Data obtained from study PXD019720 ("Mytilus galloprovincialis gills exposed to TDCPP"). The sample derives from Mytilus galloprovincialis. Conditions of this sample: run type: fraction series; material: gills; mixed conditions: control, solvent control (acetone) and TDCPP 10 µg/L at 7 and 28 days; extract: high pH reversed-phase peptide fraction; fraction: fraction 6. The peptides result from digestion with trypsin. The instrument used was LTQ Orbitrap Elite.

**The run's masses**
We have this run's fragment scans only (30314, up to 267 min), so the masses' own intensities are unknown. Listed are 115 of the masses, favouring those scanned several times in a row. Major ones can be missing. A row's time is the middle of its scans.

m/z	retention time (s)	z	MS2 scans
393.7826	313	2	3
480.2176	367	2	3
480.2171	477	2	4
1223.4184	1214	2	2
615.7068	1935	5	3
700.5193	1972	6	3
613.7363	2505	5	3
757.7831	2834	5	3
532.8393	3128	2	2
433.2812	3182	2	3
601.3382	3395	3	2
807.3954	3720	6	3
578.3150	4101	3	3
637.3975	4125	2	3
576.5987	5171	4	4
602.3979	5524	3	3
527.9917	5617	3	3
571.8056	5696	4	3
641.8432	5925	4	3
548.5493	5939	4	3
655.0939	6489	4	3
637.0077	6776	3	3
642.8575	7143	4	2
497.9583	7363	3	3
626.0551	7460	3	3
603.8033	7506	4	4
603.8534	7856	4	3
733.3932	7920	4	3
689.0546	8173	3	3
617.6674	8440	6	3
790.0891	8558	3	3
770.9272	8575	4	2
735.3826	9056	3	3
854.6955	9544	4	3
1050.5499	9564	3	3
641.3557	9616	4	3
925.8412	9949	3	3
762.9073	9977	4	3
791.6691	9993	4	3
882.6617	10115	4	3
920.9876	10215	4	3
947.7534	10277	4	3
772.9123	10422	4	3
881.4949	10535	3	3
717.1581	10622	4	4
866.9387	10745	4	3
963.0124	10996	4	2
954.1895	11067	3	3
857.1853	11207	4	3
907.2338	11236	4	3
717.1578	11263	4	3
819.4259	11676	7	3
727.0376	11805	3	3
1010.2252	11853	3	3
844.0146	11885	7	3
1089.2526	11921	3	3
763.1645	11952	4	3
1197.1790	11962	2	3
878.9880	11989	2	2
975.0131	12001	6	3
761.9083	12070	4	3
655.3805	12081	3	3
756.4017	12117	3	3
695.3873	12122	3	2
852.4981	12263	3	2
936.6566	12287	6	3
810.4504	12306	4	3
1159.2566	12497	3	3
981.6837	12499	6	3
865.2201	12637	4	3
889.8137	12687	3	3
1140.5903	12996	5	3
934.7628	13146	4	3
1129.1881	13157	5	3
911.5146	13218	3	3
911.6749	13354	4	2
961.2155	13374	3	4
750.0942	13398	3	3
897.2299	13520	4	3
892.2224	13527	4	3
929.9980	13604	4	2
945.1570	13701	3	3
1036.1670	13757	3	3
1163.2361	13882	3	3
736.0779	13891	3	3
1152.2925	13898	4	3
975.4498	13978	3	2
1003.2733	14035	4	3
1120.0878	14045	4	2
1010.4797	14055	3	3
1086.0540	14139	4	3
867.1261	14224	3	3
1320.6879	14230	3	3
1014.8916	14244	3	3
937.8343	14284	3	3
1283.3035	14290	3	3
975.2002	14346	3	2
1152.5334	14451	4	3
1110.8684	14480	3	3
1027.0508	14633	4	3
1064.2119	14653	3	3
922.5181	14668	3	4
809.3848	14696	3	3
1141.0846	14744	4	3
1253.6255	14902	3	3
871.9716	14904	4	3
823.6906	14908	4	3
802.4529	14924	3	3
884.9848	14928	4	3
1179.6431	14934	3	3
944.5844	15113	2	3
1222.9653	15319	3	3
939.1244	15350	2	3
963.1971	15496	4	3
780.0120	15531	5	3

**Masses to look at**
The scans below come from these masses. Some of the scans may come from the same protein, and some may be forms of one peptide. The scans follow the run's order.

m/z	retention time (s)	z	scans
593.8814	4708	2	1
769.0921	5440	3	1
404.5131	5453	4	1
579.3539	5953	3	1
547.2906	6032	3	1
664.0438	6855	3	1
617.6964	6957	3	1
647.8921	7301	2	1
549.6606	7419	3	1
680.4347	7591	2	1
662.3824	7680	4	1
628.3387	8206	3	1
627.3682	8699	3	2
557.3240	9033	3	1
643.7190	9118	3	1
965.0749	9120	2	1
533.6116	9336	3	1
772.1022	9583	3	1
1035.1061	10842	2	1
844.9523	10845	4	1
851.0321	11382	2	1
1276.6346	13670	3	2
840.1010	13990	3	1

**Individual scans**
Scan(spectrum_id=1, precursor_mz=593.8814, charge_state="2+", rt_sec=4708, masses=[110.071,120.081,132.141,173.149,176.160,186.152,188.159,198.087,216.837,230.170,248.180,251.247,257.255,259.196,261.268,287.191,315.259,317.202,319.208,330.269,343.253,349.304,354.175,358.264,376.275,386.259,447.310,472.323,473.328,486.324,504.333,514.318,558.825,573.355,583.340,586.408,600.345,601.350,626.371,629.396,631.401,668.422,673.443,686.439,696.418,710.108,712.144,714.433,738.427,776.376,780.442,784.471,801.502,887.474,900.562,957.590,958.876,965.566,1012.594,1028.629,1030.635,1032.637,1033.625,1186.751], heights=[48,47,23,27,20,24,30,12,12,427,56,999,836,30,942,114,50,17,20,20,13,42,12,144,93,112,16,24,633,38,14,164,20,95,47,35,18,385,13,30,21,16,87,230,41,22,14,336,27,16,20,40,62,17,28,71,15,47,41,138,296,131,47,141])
Likeliest peptide: [TMT6plex]-GVQSLPK[TMT6plex]
Confidence in the match: high
Fragment assignments:
- 376.275: y1
- 473.328: y2
- 586.408: y3
- 673.443: y4
- 801.502: y5
- 900.562: y6
- 287.191: b1
- 386.259: b2
- 514.318: b3
- 601.350: b4
- 714.433: b5
- 784.471: y5-NH3
- 583.340: b4-H2O
- 696.418: b5-H2O
- 259.196: a1
- 358.264: a2
- 486.324: a3
- 573.355: a4
- 686.439: a5
- 1186.751: p
- 230.170: tag ion

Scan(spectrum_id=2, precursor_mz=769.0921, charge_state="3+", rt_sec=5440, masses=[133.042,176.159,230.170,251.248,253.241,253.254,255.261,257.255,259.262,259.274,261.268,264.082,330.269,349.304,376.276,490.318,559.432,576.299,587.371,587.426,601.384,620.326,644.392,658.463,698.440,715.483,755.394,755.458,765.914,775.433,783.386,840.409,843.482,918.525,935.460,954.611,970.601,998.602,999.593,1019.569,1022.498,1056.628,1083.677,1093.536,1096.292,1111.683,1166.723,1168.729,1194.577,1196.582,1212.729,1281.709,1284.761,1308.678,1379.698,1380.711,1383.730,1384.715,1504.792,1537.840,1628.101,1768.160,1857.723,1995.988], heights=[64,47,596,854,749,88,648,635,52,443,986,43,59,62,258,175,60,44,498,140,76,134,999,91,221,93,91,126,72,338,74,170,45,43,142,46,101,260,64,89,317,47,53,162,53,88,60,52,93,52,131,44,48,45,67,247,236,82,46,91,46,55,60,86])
Likeliest peptide: [TMT6plex]-K[TMT6plex]AGPGELTASC[Carbamidomethyl]MGPNK[TMT6plex]
Confidence in the match: high
Fragment assignments:
- 376.276: y1
- 490.318: y2
- 587.371: y3
- 644.392: y4
- 775.433: y5
- 935.460: y6
- 1022.498: y7
- 1093.536: y8
- 1194.577: y9
- 587.426: b1
- 658.463: b2
- 715.483: b3
- 998.602: b6
- 1111.683: b7
- 1212.729: b8
- 765.914: b11^2+
- 559.432: a1
- 970.601: a6
- 133.042: C(cam) immonium
- 230.170: tag ion

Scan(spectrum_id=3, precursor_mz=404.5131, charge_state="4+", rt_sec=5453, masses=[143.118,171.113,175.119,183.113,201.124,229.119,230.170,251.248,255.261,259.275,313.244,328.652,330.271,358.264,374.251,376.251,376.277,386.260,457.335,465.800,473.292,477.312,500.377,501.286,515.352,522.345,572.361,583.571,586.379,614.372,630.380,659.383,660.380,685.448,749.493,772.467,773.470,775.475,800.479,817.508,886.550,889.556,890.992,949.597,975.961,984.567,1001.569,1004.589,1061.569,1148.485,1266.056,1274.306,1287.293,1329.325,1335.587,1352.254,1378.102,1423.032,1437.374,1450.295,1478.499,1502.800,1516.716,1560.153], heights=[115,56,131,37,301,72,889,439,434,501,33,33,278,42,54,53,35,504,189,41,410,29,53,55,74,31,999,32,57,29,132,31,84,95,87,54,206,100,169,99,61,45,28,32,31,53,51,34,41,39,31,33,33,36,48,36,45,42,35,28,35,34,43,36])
Likeliest peptide: VK[TMT6plex]DLLGLDK[TMT6plex]R
Confidence in the match: high
Fragment assignments:
- 175.119: y1
- 817.508: y5
- 465.800: y6^2+
- 522.345: y7^2+
- 457.335: b2
- 572.361: b3
- 685.448: b4
- 515.352: y2-NH3
- 630.380: y3-NH3
- 800.479: y5-NH3
- 586.379: int K[TMT6plex]DL
- 230.170: tag ion

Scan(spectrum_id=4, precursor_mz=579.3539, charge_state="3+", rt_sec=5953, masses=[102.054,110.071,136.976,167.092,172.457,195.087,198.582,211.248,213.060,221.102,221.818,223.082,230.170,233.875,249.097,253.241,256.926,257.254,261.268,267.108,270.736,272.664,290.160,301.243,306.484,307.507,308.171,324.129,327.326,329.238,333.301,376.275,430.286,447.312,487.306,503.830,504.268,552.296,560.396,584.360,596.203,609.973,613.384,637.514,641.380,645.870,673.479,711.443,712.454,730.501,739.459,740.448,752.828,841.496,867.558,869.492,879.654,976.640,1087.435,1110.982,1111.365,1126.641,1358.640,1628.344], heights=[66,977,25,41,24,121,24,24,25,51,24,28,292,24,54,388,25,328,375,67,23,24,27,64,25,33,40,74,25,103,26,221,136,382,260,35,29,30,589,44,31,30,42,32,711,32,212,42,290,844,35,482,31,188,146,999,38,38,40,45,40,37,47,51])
Likeliest peptide: [TMT6plex]-VTGPGVEHGILAK[TMT6plex]
Confidence in the match: high
Fragment assignments:
- 376.275: y1
- 447.312: y2
- 560.396: y3
- 673.479: y4
- 730.501: y5
- 867.558: y6
- 329.238: b1
- 430.286: b2
- 487.306: b3
- 584.360: b4
- 641.380: b5
- 740.448: b6
- 869.492: b7
- 301.243: a1
- 613.384: a5
- 712.454: a6
- 841.496: a7
- 167.092: int HG-CO
- 195.087: int HG
- 249.097: int EH-H2O
- 267.108: int EH
- 308.171: int HGI
- 324.129: int EHG
- 102.054: E immonium
- 110.071: H immonium
- 230.170: tag ion

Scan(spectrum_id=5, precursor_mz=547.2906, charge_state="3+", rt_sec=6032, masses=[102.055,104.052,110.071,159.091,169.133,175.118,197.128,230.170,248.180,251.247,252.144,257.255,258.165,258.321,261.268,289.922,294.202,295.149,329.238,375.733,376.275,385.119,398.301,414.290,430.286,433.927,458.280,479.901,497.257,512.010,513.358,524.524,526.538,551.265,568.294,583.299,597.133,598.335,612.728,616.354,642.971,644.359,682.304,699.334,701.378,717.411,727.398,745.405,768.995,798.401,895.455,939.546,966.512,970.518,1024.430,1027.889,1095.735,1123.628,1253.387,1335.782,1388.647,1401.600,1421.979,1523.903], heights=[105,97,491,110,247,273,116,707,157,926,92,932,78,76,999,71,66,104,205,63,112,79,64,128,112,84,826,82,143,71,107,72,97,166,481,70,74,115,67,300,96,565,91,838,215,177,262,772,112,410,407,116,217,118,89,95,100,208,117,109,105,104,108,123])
Likeliest peptide: [TMT6plex]-VEWTPVMAGQHR
Confidence in the match: high
Fragment assignments:
- 175.118: y1
- 497.257: y4
- 568.294: y5
- 699.334: y6
- 798.401: y7
- 895.455: y8
- 329.238: b1
- 458.280: b2
- 644.359: b3
- 745.405: b4
- 295.149: y2-NH3
- 551.265: y5-NH3
- 682.304: y6-NH3
- 727.398: b4-H2O
- 430.286: a2
- 717.411: a4
- 169.133: int PV-CO
- 197.128: int PV
- 102.055: E immonium
- 104.052: M immonium
- 110.071: H immonium
- 159.091: W immonium
- 230.170: tag ion

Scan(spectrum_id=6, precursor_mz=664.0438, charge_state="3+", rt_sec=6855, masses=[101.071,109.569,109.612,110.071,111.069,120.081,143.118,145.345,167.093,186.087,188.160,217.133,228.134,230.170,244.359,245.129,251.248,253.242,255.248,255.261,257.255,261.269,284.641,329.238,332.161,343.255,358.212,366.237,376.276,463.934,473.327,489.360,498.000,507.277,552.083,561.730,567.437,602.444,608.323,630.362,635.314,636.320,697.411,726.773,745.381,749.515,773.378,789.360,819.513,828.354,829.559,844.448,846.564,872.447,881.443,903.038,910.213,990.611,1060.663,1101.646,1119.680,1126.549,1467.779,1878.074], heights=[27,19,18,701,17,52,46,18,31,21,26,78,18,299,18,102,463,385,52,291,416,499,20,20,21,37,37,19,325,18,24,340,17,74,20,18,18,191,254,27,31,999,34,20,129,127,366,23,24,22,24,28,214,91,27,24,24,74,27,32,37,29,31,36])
Likeliest peptide: [TMT6plex]-YGGEHVQGSPFIIK[TMT6plex]
Confidence in the match: high
Fragment assignments:
- 376.276: y1
- 489.360: y2
- 602.444: y3
- 749.515: y4
- 846.564: y5
- 990.611: y7
- 507.277: b3
- 636.320: b4
- 773.378: b5
- 872.447: b6
- 1101.646: y8-NH3
- 1126.549: b9-H2O
- 608.323: a4
- 745.381: a5
- 844.448: a6
- 186.087: int QG
- 217.133: int PF-CO
- 228.134: int VQ
- 245.129: int PF
- 332.161: int SPF
- 358.212: int PFI
- 101.071: Q immonium
- 110.071: H immonium
- 120.081: F immonium
- 230.170: tag ion

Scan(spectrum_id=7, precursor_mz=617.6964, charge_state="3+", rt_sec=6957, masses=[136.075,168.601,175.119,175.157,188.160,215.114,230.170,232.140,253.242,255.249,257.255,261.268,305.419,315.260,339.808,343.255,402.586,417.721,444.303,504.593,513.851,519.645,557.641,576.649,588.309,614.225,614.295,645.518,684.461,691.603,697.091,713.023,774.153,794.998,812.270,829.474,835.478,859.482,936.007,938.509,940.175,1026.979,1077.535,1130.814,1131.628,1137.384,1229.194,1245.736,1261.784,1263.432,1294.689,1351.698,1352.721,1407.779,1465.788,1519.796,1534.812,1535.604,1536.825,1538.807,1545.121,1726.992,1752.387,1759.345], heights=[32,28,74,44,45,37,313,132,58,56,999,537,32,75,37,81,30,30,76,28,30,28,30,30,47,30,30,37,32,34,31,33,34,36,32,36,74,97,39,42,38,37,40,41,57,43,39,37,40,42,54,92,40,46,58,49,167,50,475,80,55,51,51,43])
Likeliest peptide: [TMT6plex]-ITLYDK[TMT6plex]ANLEGR
Confidence in the match: high
Fragment assignments:
- 175.119: y1
- 232.140: y2
- 588.309: y5
- 1131.628: y8
- 1294.689: y9
- 1407.779: y10
- 343.255: b1
- 444.303: b2
- 835.478: b5
- 215.114: y2-NH3
- 315.260: a1
- 136.075: Y immonium
- 230.170: tag ion

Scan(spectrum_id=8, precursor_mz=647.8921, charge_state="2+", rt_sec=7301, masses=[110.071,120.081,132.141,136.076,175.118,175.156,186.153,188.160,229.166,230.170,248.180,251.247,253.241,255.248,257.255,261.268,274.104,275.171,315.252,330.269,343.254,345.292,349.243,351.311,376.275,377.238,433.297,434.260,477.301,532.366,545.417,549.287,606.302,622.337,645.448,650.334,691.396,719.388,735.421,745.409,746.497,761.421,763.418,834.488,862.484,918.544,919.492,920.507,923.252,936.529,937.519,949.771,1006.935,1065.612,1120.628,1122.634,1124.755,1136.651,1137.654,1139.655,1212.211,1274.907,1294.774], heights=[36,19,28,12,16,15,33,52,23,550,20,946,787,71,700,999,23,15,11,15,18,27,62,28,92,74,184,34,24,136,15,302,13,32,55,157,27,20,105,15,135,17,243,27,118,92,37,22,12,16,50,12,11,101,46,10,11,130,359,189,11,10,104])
Likeliest peptide: [TMT6plex]-FGDTLVGK[TMT6plex]
Confidence in the match: high
Fragment assignments:
- 376.275: y1
- 433.297: y2
- 532.366: y3
- 645.448: y4
- 746.497: y5
- 918.544: y7
- 377.238: b1
- 434.260: b2
- 549.287: b3
- 650.334: b4
- 763.418: b5
- 862.484: b6
- 745.409: b5-H2O
- 349.243: a1
- 622.337: a4
- 735.421: a5
- 834.488: a6
- 1294.774: p
- 274.104: int GDT
- 120.081: F immonium
- 230.170: tag ion

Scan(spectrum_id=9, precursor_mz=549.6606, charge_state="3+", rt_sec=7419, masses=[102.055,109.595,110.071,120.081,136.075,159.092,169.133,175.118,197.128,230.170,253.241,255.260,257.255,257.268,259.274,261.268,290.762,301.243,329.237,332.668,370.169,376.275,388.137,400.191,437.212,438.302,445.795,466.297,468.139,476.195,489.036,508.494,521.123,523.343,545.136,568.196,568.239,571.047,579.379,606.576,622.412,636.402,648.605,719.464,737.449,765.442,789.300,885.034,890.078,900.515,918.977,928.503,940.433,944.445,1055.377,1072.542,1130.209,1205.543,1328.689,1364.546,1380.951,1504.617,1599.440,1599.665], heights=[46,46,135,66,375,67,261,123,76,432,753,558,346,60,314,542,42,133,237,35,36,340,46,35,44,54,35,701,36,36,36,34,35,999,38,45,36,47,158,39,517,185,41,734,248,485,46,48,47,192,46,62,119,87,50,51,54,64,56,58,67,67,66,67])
Likeliest peptide: [TMT6plex]-VHLGEYPVFK[TMT6plex]
Confidence in the match: high
Fragment assignments:
- 376.275: y1
- 523.343: y2
- 622.412: y3
- 719.464: y4
- 329.237: b1
- 466.297: b2
- 579.379: b3
- 636.402: b4
- 765.442: b5
- 928.503: b6
- 301.243: a1
- 438.302: a2
- 737.449: a5
- 900.515: a6
- 169.133: int PV-CO
- 197.128: int PV
- 437.212: int HLGE
- 102.055: E immonium
- 110.071: H immonium
- 120.081: F immonium
- 136.075: Y immonium
- 230.170: tag ion

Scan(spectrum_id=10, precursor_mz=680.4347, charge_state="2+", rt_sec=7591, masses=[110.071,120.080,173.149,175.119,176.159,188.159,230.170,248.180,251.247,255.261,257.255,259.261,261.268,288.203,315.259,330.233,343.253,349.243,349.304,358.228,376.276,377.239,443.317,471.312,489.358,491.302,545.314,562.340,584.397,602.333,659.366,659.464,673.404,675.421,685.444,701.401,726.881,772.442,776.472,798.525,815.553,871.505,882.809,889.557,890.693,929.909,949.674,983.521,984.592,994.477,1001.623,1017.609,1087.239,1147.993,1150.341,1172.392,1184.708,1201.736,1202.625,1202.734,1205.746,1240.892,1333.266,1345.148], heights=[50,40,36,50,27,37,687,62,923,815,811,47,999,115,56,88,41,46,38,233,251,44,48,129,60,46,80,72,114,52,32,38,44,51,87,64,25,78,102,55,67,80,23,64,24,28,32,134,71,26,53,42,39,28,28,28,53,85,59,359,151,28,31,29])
Likeliest peptide: [TMT6plex]-QILTLADK[TMT6plex]
Confidence in the match: high
Fragment assignments:
- 376.276: y1
- 491.302: y2
- 562.340: y3
- 675.421: y4
- 776.472: y5
- 889.557: y6
- 358.228: b1
- 471.312: b2
- 584.397: b3
- 685.444: b4
- 798.525: b5
- 984.592: b7
- 545.314: y3-NH3
- 330.233: a1
- 443.317: a2
- 230.170: tag ion

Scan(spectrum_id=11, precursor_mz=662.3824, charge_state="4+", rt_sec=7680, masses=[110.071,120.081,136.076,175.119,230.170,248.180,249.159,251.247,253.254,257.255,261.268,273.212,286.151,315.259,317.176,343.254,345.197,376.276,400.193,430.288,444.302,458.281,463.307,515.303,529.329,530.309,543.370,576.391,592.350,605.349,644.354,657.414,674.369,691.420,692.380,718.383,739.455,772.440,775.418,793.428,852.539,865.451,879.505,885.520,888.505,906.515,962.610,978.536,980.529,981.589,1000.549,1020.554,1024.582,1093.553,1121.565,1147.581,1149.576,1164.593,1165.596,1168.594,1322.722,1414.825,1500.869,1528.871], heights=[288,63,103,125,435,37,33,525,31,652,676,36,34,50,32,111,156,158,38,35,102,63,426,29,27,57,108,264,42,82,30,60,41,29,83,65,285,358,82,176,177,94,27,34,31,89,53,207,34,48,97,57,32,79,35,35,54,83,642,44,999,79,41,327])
Likeliest peptide: [TMT6plex]-LTVNDLDGK[TMT6plex]NHELYISK[TMT6plex]
Confidence in the match: high
Fragment assignments:
- 376.276: y1
- 463.307: y2
- 576.391: y3
- 739.455: y4
- 852.539: y5
- 981.589: y6
- 343.254: b1
- 444.302: b2
- 543.370: b3
- 657.414: b4
- 772.440: b5
- 885.520: b6
- 1000.549: b7
- 1414.825: b9
- 1528.871: b10
- 315.259: a1
- 1500.869: a10
- 529.329: int GK[TMT6plex]N
- 644.354: int DGK[TMT6plex]N
- 110.071: H immonium
- 136.076: Y immonium
- 230.170: tag ion

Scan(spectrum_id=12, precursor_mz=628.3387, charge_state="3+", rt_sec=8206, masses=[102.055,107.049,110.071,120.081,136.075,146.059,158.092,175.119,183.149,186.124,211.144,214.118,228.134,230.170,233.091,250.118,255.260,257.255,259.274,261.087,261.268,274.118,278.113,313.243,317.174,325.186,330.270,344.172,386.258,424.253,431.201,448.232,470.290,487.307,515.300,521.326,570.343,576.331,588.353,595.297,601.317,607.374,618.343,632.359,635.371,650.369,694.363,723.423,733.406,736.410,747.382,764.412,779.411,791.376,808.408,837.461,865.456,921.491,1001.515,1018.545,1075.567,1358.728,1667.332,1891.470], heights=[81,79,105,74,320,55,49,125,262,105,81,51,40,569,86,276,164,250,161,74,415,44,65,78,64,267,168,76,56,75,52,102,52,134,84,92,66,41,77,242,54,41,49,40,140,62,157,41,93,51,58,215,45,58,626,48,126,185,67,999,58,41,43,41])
Likeliest peptide: NYK[TMT6plex]ETPINVFSWR
Confidence in the match: high
Fragment assignments:
- 175.119: y1
- 448.232: y3
- 595.297: y4
- 694.363: y5
- 808.408: y6
- 921.491: y7
- 1018.545: y8
- 278.113: b2
- 635.371: b3
- 764.412: b4
- 865.456: b5
- 158.092: y1-NH3
- 344.172: y2-NH3
- 431.201: y3-NH3
- 791.376: y6-NH3
- 1001.515: y8-NH3
- 261.087: b2-NH3
- 618.343: b3-NH3
- 747.382: b4-NH3
- 250.118: a2
- 607.374: a3
- 837.461: a5
- 183.149: int PI-CO
- 186.124: int NV-CO
- 211.144: int PI
- 214.118: int NV
- 228.134: int IN
- 274.118: int SW
- 325.186: int PIN
- 424.253: int PINV
- 487.307: int K[TMT6plex]E
- 521.326: int YK[TMT6plex]
- 570.343: int K[TMT6plex]ET-H2O
- 588.353: int K[TMT6plex]ET
- 632.359: int YK[TMT6plex]E-H2O
- 650.369: int YK[TMT6plex]E
- 102.055: E immonium
- 120.081: F immonium
- 136.075: Y immonium
- 230.170: tag ion

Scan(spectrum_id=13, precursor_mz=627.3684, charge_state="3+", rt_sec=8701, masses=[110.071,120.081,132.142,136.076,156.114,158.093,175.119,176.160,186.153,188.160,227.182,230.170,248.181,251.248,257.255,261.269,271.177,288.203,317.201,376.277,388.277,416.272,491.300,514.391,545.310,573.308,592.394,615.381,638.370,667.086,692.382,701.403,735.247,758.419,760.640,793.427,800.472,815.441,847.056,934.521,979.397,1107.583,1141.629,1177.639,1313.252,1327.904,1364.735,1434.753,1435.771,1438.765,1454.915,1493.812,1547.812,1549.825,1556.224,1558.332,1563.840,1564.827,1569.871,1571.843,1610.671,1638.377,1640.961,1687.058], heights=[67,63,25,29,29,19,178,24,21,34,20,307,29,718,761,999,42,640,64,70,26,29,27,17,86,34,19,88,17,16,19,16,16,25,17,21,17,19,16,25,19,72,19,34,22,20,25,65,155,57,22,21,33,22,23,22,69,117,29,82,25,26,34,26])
Likeliest peptide: [TMT6plex]-SVEFTK[TMT6plex]DVLDLR
Confidence in the match: high
Fragment assignments:
- 175.119: y1
- 288.203: y2
- 615.381: y5
- 317.201: b1
- 416.272: b2
- 545.310: b3
- 692.382: b4
- 793.427: b5
- 158.093: y1-NH3
- 271.177: y2-NH3
- 388.277: a2
- 120.081: F immonium
- 230.170: tag ion

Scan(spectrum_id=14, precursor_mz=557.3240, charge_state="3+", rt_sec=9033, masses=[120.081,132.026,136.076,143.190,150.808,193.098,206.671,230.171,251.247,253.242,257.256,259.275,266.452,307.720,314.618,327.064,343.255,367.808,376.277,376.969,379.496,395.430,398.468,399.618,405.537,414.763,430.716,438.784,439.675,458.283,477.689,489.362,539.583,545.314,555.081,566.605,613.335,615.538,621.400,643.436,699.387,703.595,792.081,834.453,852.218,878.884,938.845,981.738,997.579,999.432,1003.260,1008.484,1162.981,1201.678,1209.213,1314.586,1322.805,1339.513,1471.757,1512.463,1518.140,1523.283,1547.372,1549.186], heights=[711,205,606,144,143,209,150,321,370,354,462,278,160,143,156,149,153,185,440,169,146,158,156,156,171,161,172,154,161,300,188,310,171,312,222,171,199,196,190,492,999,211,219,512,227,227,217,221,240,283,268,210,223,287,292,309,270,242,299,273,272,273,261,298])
Likeliest peptide: [TMT6plex]-IDSPGYFATLK[TMT6plex]
Confidence in the match: high
Fragment assignments:
- 376.277: y1
- 489.362: y2
- 343.255: b1
- 458.283: b2
- 545.314: b3
- 699.387: b5
- 643.436: y4-H2O
- 120.081: F immonium
- 136.076: Y immonium
- 230.171: tag ion

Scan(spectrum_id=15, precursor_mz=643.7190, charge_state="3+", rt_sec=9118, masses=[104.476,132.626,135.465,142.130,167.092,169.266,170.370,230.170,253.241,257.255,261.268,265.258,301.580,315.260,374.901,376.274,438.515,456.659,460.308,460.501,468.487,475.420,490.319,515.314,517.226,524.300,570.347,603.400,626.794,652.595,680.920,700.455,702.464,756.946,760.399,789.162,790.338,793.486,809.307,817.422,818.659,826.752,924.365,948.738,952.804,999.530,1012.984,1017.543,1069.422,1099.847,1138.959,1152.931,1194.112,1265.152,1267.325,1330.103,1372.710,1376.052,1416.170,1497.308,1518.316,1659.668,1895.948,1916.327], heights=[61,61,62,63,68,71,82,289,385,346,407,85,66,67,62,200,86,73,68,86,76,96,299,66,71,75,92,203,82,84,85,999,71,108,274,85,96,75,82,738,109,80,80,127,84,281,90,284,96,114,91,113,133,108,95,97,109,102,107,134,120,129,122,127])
Likeliest peptide: [TMT6plex]-ATVSGDGLSLVPLNK[TMT6plex]
Confidence in the match: high
Fragment assignments:
- 376.274: y1
- 490.319: y2
- 603.400: y3
- 700.455: y4
- 760.399: b6
- 817.422: b7
- 1017.543: b9
- 570.347: b4-H2O
- 999.530: b9-H2O
- 230.170: tag ion

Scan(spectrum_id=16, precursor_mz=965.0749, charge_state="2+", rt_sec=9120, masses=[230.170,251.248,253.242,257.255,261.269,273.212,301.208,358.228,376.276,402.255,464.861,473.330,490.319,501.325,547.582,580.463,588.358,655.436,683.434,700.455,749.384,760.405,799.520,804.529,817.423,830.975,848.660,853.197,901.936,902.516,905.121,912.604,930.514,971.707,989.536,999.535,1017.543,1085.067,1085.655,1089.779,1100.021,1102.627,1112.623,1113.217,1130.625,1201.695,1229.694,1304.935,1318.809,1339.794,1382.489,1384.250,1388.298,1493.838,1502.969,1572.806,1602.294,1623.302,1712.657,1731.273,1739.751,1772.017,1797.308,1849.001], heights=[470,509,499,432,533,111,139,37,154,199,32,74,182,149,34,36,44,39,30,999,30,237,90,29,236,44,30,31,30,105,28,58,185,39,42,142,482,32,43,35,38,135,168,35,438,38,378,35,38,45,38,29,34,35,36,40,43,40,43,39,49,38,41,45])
Same neutral mass as scan 15, at another charge and at about the same time. The peaks in common include scan 15's b6, b7, b9, y1, y2 and y4.
Likeliest peptide: [TMT6plex]-ATVSGDGLSLVPLNK[TMT6plex]
Confidence in the match: high
Fragment assignments:
- 376.276: y1
- 490.319: y2
- 700.455: y4
- 799.520: y5
- 912.604: y6
- 301.208: b1
- 402.255: b2
- 501.325: b3
- 588.358: b4
- 760.405: b6
- 817.423: b7
- 930.514: b8
- 1017.543: b9
- 1130.625: b10
- 1229.694: b11
- 683.434: y4-NH3
- 999.535: b9-H2O
- 1112.623: b10-H2O
- 273.212: a1
- 473.330: a3
- 902.516: a8
- 1102.627: a10
- 1201.695: a11
- 230.170: tag ion

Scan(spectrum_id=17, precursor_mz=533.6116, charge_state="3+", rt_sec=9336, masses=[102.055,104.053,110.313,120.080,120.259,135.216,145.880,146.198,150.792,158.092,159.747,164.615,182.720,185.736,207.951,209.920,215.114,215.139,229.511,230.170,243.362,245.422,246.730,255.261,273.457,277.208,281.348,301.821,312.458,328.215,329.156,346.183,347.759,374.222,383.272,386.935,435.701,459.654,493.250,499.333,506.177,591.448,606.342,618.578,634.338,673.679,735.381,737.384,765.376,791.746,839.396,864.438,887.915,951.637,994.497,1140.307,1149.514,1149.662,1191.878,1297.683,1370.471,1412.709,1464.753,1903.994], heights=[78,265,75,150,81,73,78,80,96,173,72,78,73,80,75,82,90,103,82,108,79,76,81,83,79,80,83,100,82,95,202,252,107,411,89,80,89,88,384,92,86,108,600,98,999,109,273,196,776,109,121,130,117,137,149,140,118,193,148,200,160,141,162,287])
Likeliest peptide: [TMT6plex]-GSPYMVEIFGGGR
Confidence in the match: high
Fragment assignments:
- 346.183: y4
- 493.250: y5
- 735.381: y7
- 374.222: b2
- 634.338: b4
- 765.376: b5
- 864.438: b6
- 158.092: y1-NH3
- 215.114: y2-NH3
- 329.156: y4-NH3
- 606.342: a4
- 737.384: a5
- 102.055: E immonium
- 104.053: M immonium
- 120.080: F immonium
- 230.170: tag ion

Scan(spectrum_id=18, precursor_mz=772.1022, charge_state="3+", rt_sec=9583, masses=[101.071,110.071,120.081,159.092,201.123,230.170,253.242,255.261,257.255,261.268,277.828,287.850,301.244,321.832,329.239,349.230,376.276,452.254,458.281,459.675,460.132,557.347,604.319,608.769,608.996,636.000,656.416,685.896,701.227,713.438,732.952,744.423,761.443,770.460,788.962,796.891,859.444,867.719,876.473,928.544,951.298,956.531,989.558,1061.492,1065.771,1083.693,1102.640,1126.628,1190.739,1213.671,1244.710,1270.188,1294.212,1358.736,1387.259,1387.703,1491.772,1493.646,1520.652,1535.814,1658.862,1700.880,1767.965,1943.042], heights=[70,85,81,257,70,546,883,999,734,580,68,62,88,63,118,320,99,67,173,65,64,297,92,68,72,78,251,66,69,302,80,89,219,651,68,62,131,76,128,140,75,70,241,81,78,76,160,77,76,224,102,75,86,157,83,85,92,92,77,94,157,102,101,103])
Likeliest peptide: [TMT6plex]-VEVVGGWQQILDNK[TMT6plex]DR
Confidence in the match: high
Fragment assignments:
- 761.443: y4
- 876.473: y5
- 989.558: y6
- 1102.640: y7
- 1658.862: y12
- 329.239: b1
- 458.281: b2
- 557.347: b3
- 656.416: b4
- 713.438: b5
- 770.460: b6
- 956.531: b7
- 744.423: y4-NH3
- 859.444: y5-NH3
- 1213.671: y8-NH3
- 301.244: a1
- 928.544: a7
- 101.071: Q immonium
- 159.092: W immonium
- 230.170: tag ion

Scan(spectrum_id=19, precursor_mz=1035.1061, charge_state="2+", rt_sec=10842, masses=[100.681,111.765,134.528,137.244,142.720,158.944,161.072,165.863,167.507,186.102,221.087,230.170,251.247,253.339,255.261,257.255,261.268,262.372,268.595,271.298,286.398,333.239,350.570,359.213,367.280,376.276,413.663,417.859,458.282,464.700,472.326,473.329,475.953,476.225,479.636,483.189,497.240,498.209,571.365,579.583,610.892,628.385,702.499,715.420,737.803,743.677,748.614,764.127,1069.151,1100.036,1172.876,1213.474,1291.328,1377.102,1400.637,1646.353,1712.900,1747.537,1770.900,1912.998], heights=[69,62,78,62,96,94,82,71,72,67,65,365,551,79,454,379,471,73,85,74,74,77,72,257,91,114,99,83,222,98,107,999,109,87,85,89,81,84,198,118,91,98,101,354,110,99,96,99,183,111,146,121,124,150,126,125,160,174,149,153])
Likeliest peptide: [TMT6plex]-EVIGSPWTVAVIDPK[TMT6plex]
Confidence in the match: high
Fragment assignments:
- 376.276: y1
- 473.329: y2
- 359.213: b1
- 458.282: b2
- 571.365: b3
- 628.385: b4
- 715.420: b5
- 230.170: tag ion

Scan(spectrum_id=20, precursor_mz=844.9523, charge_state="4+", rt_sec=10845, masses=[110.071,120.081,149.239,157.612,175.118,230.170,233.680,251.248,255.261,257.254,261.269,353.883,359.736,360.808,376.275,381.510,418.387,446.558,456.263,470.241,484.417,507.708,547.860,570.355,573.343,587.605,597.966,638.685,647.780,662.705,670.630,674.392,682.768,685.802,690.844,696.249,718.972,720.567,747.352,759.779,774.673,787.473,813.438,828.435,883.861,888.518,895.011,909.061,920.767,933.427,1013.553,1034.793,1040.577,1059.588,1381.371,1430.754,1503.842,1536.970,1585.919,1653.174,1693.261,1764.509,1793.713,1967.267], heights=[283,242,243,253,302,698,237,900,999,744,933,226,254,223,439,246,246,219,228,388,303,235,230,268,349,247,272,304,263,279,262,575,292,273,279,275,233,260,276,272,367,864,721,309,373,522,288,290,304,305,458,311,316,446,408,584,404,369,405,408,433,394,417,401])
Likeliest peptide: [TMT6plex]-TELTLTSTITESNLDVPFTASLHQGDK[TMT6plex]
Confidence in the match: fairly high
Fragment assignments:
- 376.275: y1
- 813.438: y5
- 1013.553: y7
- 573.343: b3
- 674.392: b4
- 787.473: b5
- 888.518: b6
- 110.071: H immonium
- 120.081: F immonium
- 230.170: tag ion

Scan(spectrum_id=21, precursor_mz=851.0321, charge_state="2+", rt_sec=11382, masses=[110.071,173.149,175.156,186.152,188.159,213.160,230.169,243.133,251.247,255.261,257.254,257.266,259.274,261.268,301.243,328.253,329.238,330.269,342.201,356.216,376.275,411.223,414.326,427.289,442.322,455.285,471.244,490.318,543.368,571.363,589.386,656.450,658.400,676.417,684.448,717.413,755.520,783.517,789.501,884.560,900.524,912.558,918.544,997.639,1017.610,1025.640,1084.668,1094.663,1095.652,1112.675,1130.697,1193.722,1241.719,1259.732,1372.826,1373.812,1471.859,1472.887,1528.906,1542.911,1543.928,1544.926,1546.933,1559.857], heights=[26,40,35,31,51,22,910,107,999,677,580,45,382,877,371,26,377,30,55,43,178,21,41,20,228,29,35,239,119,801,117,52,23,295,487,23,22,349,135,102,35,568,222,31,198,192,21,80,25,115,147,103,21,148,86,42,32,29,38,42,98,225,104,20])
Likeliest peptide: [TMT6plex]-VLELVEISVNK[TMT6plex]
Confidence in the match: high
Fragment assignments:
- 376.275: y1
- 490.318: y2
- 589.386: y3
- 676.417: y4
- 789.501: y5
- 918.544: y6
- 1017.610: y7
- 1130.697: y8
- 1259.732: y9
- 1372.826: y10
- 329.238: b1
- 442.322: b2
- 571.363: b3
- 684.448: b4
- 783.517: b5
- 912.558: b6
- 1025.640: b7
- 1112.675: b8
- 1241.719: y9-H2O
- 1094.663: b8-H2O
- 1193.722: b9-H2O
- 301.243: a1
- 414.326: a2
- 543.368: a3
- 656.450: a4
- 755.520: a5
- 884.560: a6
- 213.160: int LV
- 243.133: int LE
- 342.201: int ELV
- 356.216: int LEL
- 455.285: int LELV
- 471.244: int ELVE
- 230.169: tag ion

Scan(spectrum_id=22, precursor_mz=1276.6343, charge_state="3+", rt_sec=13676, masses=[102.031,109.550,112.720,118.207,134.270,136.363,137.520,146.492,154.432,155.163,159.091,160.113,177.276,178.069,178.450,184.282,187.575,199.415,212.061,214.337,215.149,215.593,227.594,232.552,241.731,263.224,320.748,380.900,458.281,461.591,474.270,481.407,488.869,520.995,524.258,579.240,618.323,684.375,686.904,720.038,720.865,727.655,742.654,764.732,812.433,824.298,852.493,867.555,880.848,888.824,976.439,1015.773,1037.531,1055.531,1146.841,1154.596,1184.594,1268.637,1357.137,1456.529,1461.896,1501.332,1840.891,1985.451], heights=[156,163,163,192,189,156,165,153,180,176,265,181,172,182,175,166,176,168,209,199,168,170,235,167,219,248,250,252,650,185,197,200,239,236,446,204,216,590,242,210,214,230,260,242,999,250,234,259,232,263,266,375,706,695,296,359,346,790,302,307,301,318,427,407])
Likeliest peptide: [TMT6plex]-LDPEQWGVNVQPYSGSPANFEVFTGLLEPHDR
Confidence in the match: fairly high
Fragment assignments:
- 524.258: y4
- 1037.531: y9
- 1184.594: y10
- 458.281: b2
- 684.375: b4
- 812.433: b5
- 1055.531: b7
- 1154.596: b8
- 1268.637: b9
- 159.091: W immonium

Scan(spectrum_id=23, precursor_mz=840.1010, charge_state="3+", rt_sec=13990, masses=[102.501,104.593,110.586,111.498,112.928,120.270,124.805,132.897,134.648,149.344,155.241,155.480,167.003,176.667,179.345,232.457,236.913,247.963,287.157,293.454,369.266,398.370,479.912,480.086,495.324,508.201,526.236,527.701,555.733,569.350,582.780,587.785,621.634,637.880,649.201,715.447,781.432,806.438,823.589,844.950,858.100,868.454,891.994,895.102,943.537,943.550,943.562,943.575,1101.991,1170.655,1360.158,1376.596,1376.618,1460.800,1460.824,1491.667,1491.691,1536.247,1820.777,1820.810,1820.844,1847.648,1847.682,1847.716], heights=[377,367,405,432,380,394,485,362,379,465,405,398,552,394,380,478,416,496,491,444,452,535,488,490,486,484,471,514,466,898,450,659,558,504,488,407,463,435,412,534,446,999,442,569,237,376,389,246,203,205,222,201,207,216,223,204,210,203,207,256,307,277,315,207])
Likeliest peptide: [TMT6plex]-EPLPDSPFTC[Carbamidomethyl]MALDVTGALVR
Confidence in the match: fairly high
Fragment assignments:
- 715.447: y7
- 943.562: y9
- 569.350: b3
- 781.432: b5
- 868.454: b6

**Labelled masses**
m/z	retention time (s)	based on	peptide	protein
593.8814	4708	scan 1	[TMT6plex]-GVQSLPK[TMT6plex]	Calcyclin-binding protein (A0A8B6CEY4)
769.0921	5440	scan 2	[TMT6plex]-K[TMT6plex]AGPGELTASC[Carbamidomethyl]MGPNK[TMT6plex]	Filamin (A0A8B6DL76)
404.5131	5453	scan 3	VK[TMT6plex]DLLGLDK[TMT6plex]R	Calcyclin-binding protein (A0A8B6CEY4)
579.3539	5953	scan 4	[TMT6plex]-VTGPGVEHGILAK[TMT6plex]	Filamin (A0A8B6DL76)
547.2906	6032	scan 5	[TMT6plex]-VEWTPVMAGQHR	Filamin (A0A8B6DL76)
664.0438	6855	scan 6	[TMT6plex]-YGGEHVQGSPFIIK[TMT6plex]	Filamin (A0A8B6DL76)
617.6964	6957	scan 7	[TMT6plex]-ITLYDK[TMT6plex]ANLEGR	Beta/gamma crystallin 'Greek key' domain-containing protein (A0A8B6BM26)
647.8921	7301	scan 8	[TMT6plex]-FGDTLVGK[TMT6plex]	Filamin (A0A8B6DL76)
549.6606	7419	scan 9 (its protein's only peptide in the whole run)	[TMT6plex]-VHLGEYPVFK[TMT6plex]	Tripartite motif-containing protein 33 (A0A8B6HN98) (rests on one peptide)
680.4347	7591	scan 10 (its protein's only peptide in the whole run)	[TMT6plex]-QILTLADK[TMT6plex]	CDK5 regulatory subunit-associated protein 3 (A0A8B6FUI6) (rests on one peptide)
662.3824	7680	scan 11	[TMT6plex]-LTVNDLDGK[TMT6plex]NHELYISK[TMT6plex]	Calcyclin-binding protein (A0A8B6CEY4)
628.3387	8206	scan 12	NYK[TMT6plex]ETPINVFSWR	Beta/gamma crystallin 'Greek key' domain-containing protein (A0A8B6BM26)
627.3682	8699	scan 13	[TMT6plex]-SVEFTK[TMT6plex]DVLDLR	Beta/gamma crystallin 'Greek key' domain-containing protein (A0A8B6BM26)
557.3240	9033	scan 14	[TMT6plex]-IDSPGYFATLK[TMT6plex]	Filamin (A0A8B6DL76)
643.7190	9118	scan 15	[TMT6plex]-ATVSGDGLSLVPLNK[TMT6plex]	Filamin (A0A8B6DL76)
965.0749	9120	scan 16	[TMT6plex]-ATVSGDGLSLVPLNK[TMT6plex]	Filamin (A0A8B6DL76)
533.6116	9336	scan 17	[TMT6plex]-GSPYMVEIFGGGR	Filamin (A0A8B6DL76)
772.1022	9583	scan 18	[TMT6plex]-VEVVGGWQQILDNK[TMT6plex]DR	Filamin (A0A8B6DL76)
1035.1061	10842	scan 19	[TMT6plex]-EVIGSPWTVAVIDPK[TMT6plex]	Filamin (A0A8B6DL76)
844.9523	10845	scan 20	[TMT6plex]-TELTLTSTITESNLDVPFTASLHQGDK[TMT6plex]	Beta/gamma crystallin 'Greek key' domain-containing protein (A0A8B6BM26)
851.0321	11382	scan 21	[TMT6plex]-VLELVEISVNK[TMT6plex]	Serine hydroxymethyltransferase (A0A8B6GKD8)
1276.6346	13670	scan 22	[TMT6plex]-LDPEQWGVNVQPYSGSPANFEVFTGLLEPHDR	Serine hydroxymethyltransferase (A0A8B6GKD8)
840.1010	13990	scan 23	[TMT6plex]-EPLPDSPFTC[Carbamidomethyl]MALDVTGALVR	Filamin (A0A8B6DL76)

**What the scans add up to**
- Scans 1, 3 and 11: 3 peptides of Calcyclin-binding protein (MGAL_10B089095, A0A8B6CEY4). These scans cover residues 27-36, 94-100 and 114-130 of its 224 residues.
- Scans 2, 4, 5, 6, 8, 14, 15, 16, 17, 18, 19 and 23: 11 peptides of Filamin (MGAL_10B000650, A0A8B6DL76). These scans cover residues 238-248, 602-629, 781-795, 894-901, 959-979, 1423-1434, 1639-1654, 1859-1874, 1906-1919 and 1931-1943 of its 2050 residues.
- Scans 7, 12, 13 and 20: 4 peptides of Beta/gamma crystallin 'Greek key' domain-containing protein (MGAL_10B016810, A0A8B6BM26). These scans cover residues 11-22, 122-133, 213-225 and 321-347 of its 372 residues.
- Scans 21 and 22: 2 peptides of Serine hydroxymethyltransferase (MGAL_10B048734, A0A8B6GKD8). These scans cover residues 110-141 and 379-389 of its 484 residues.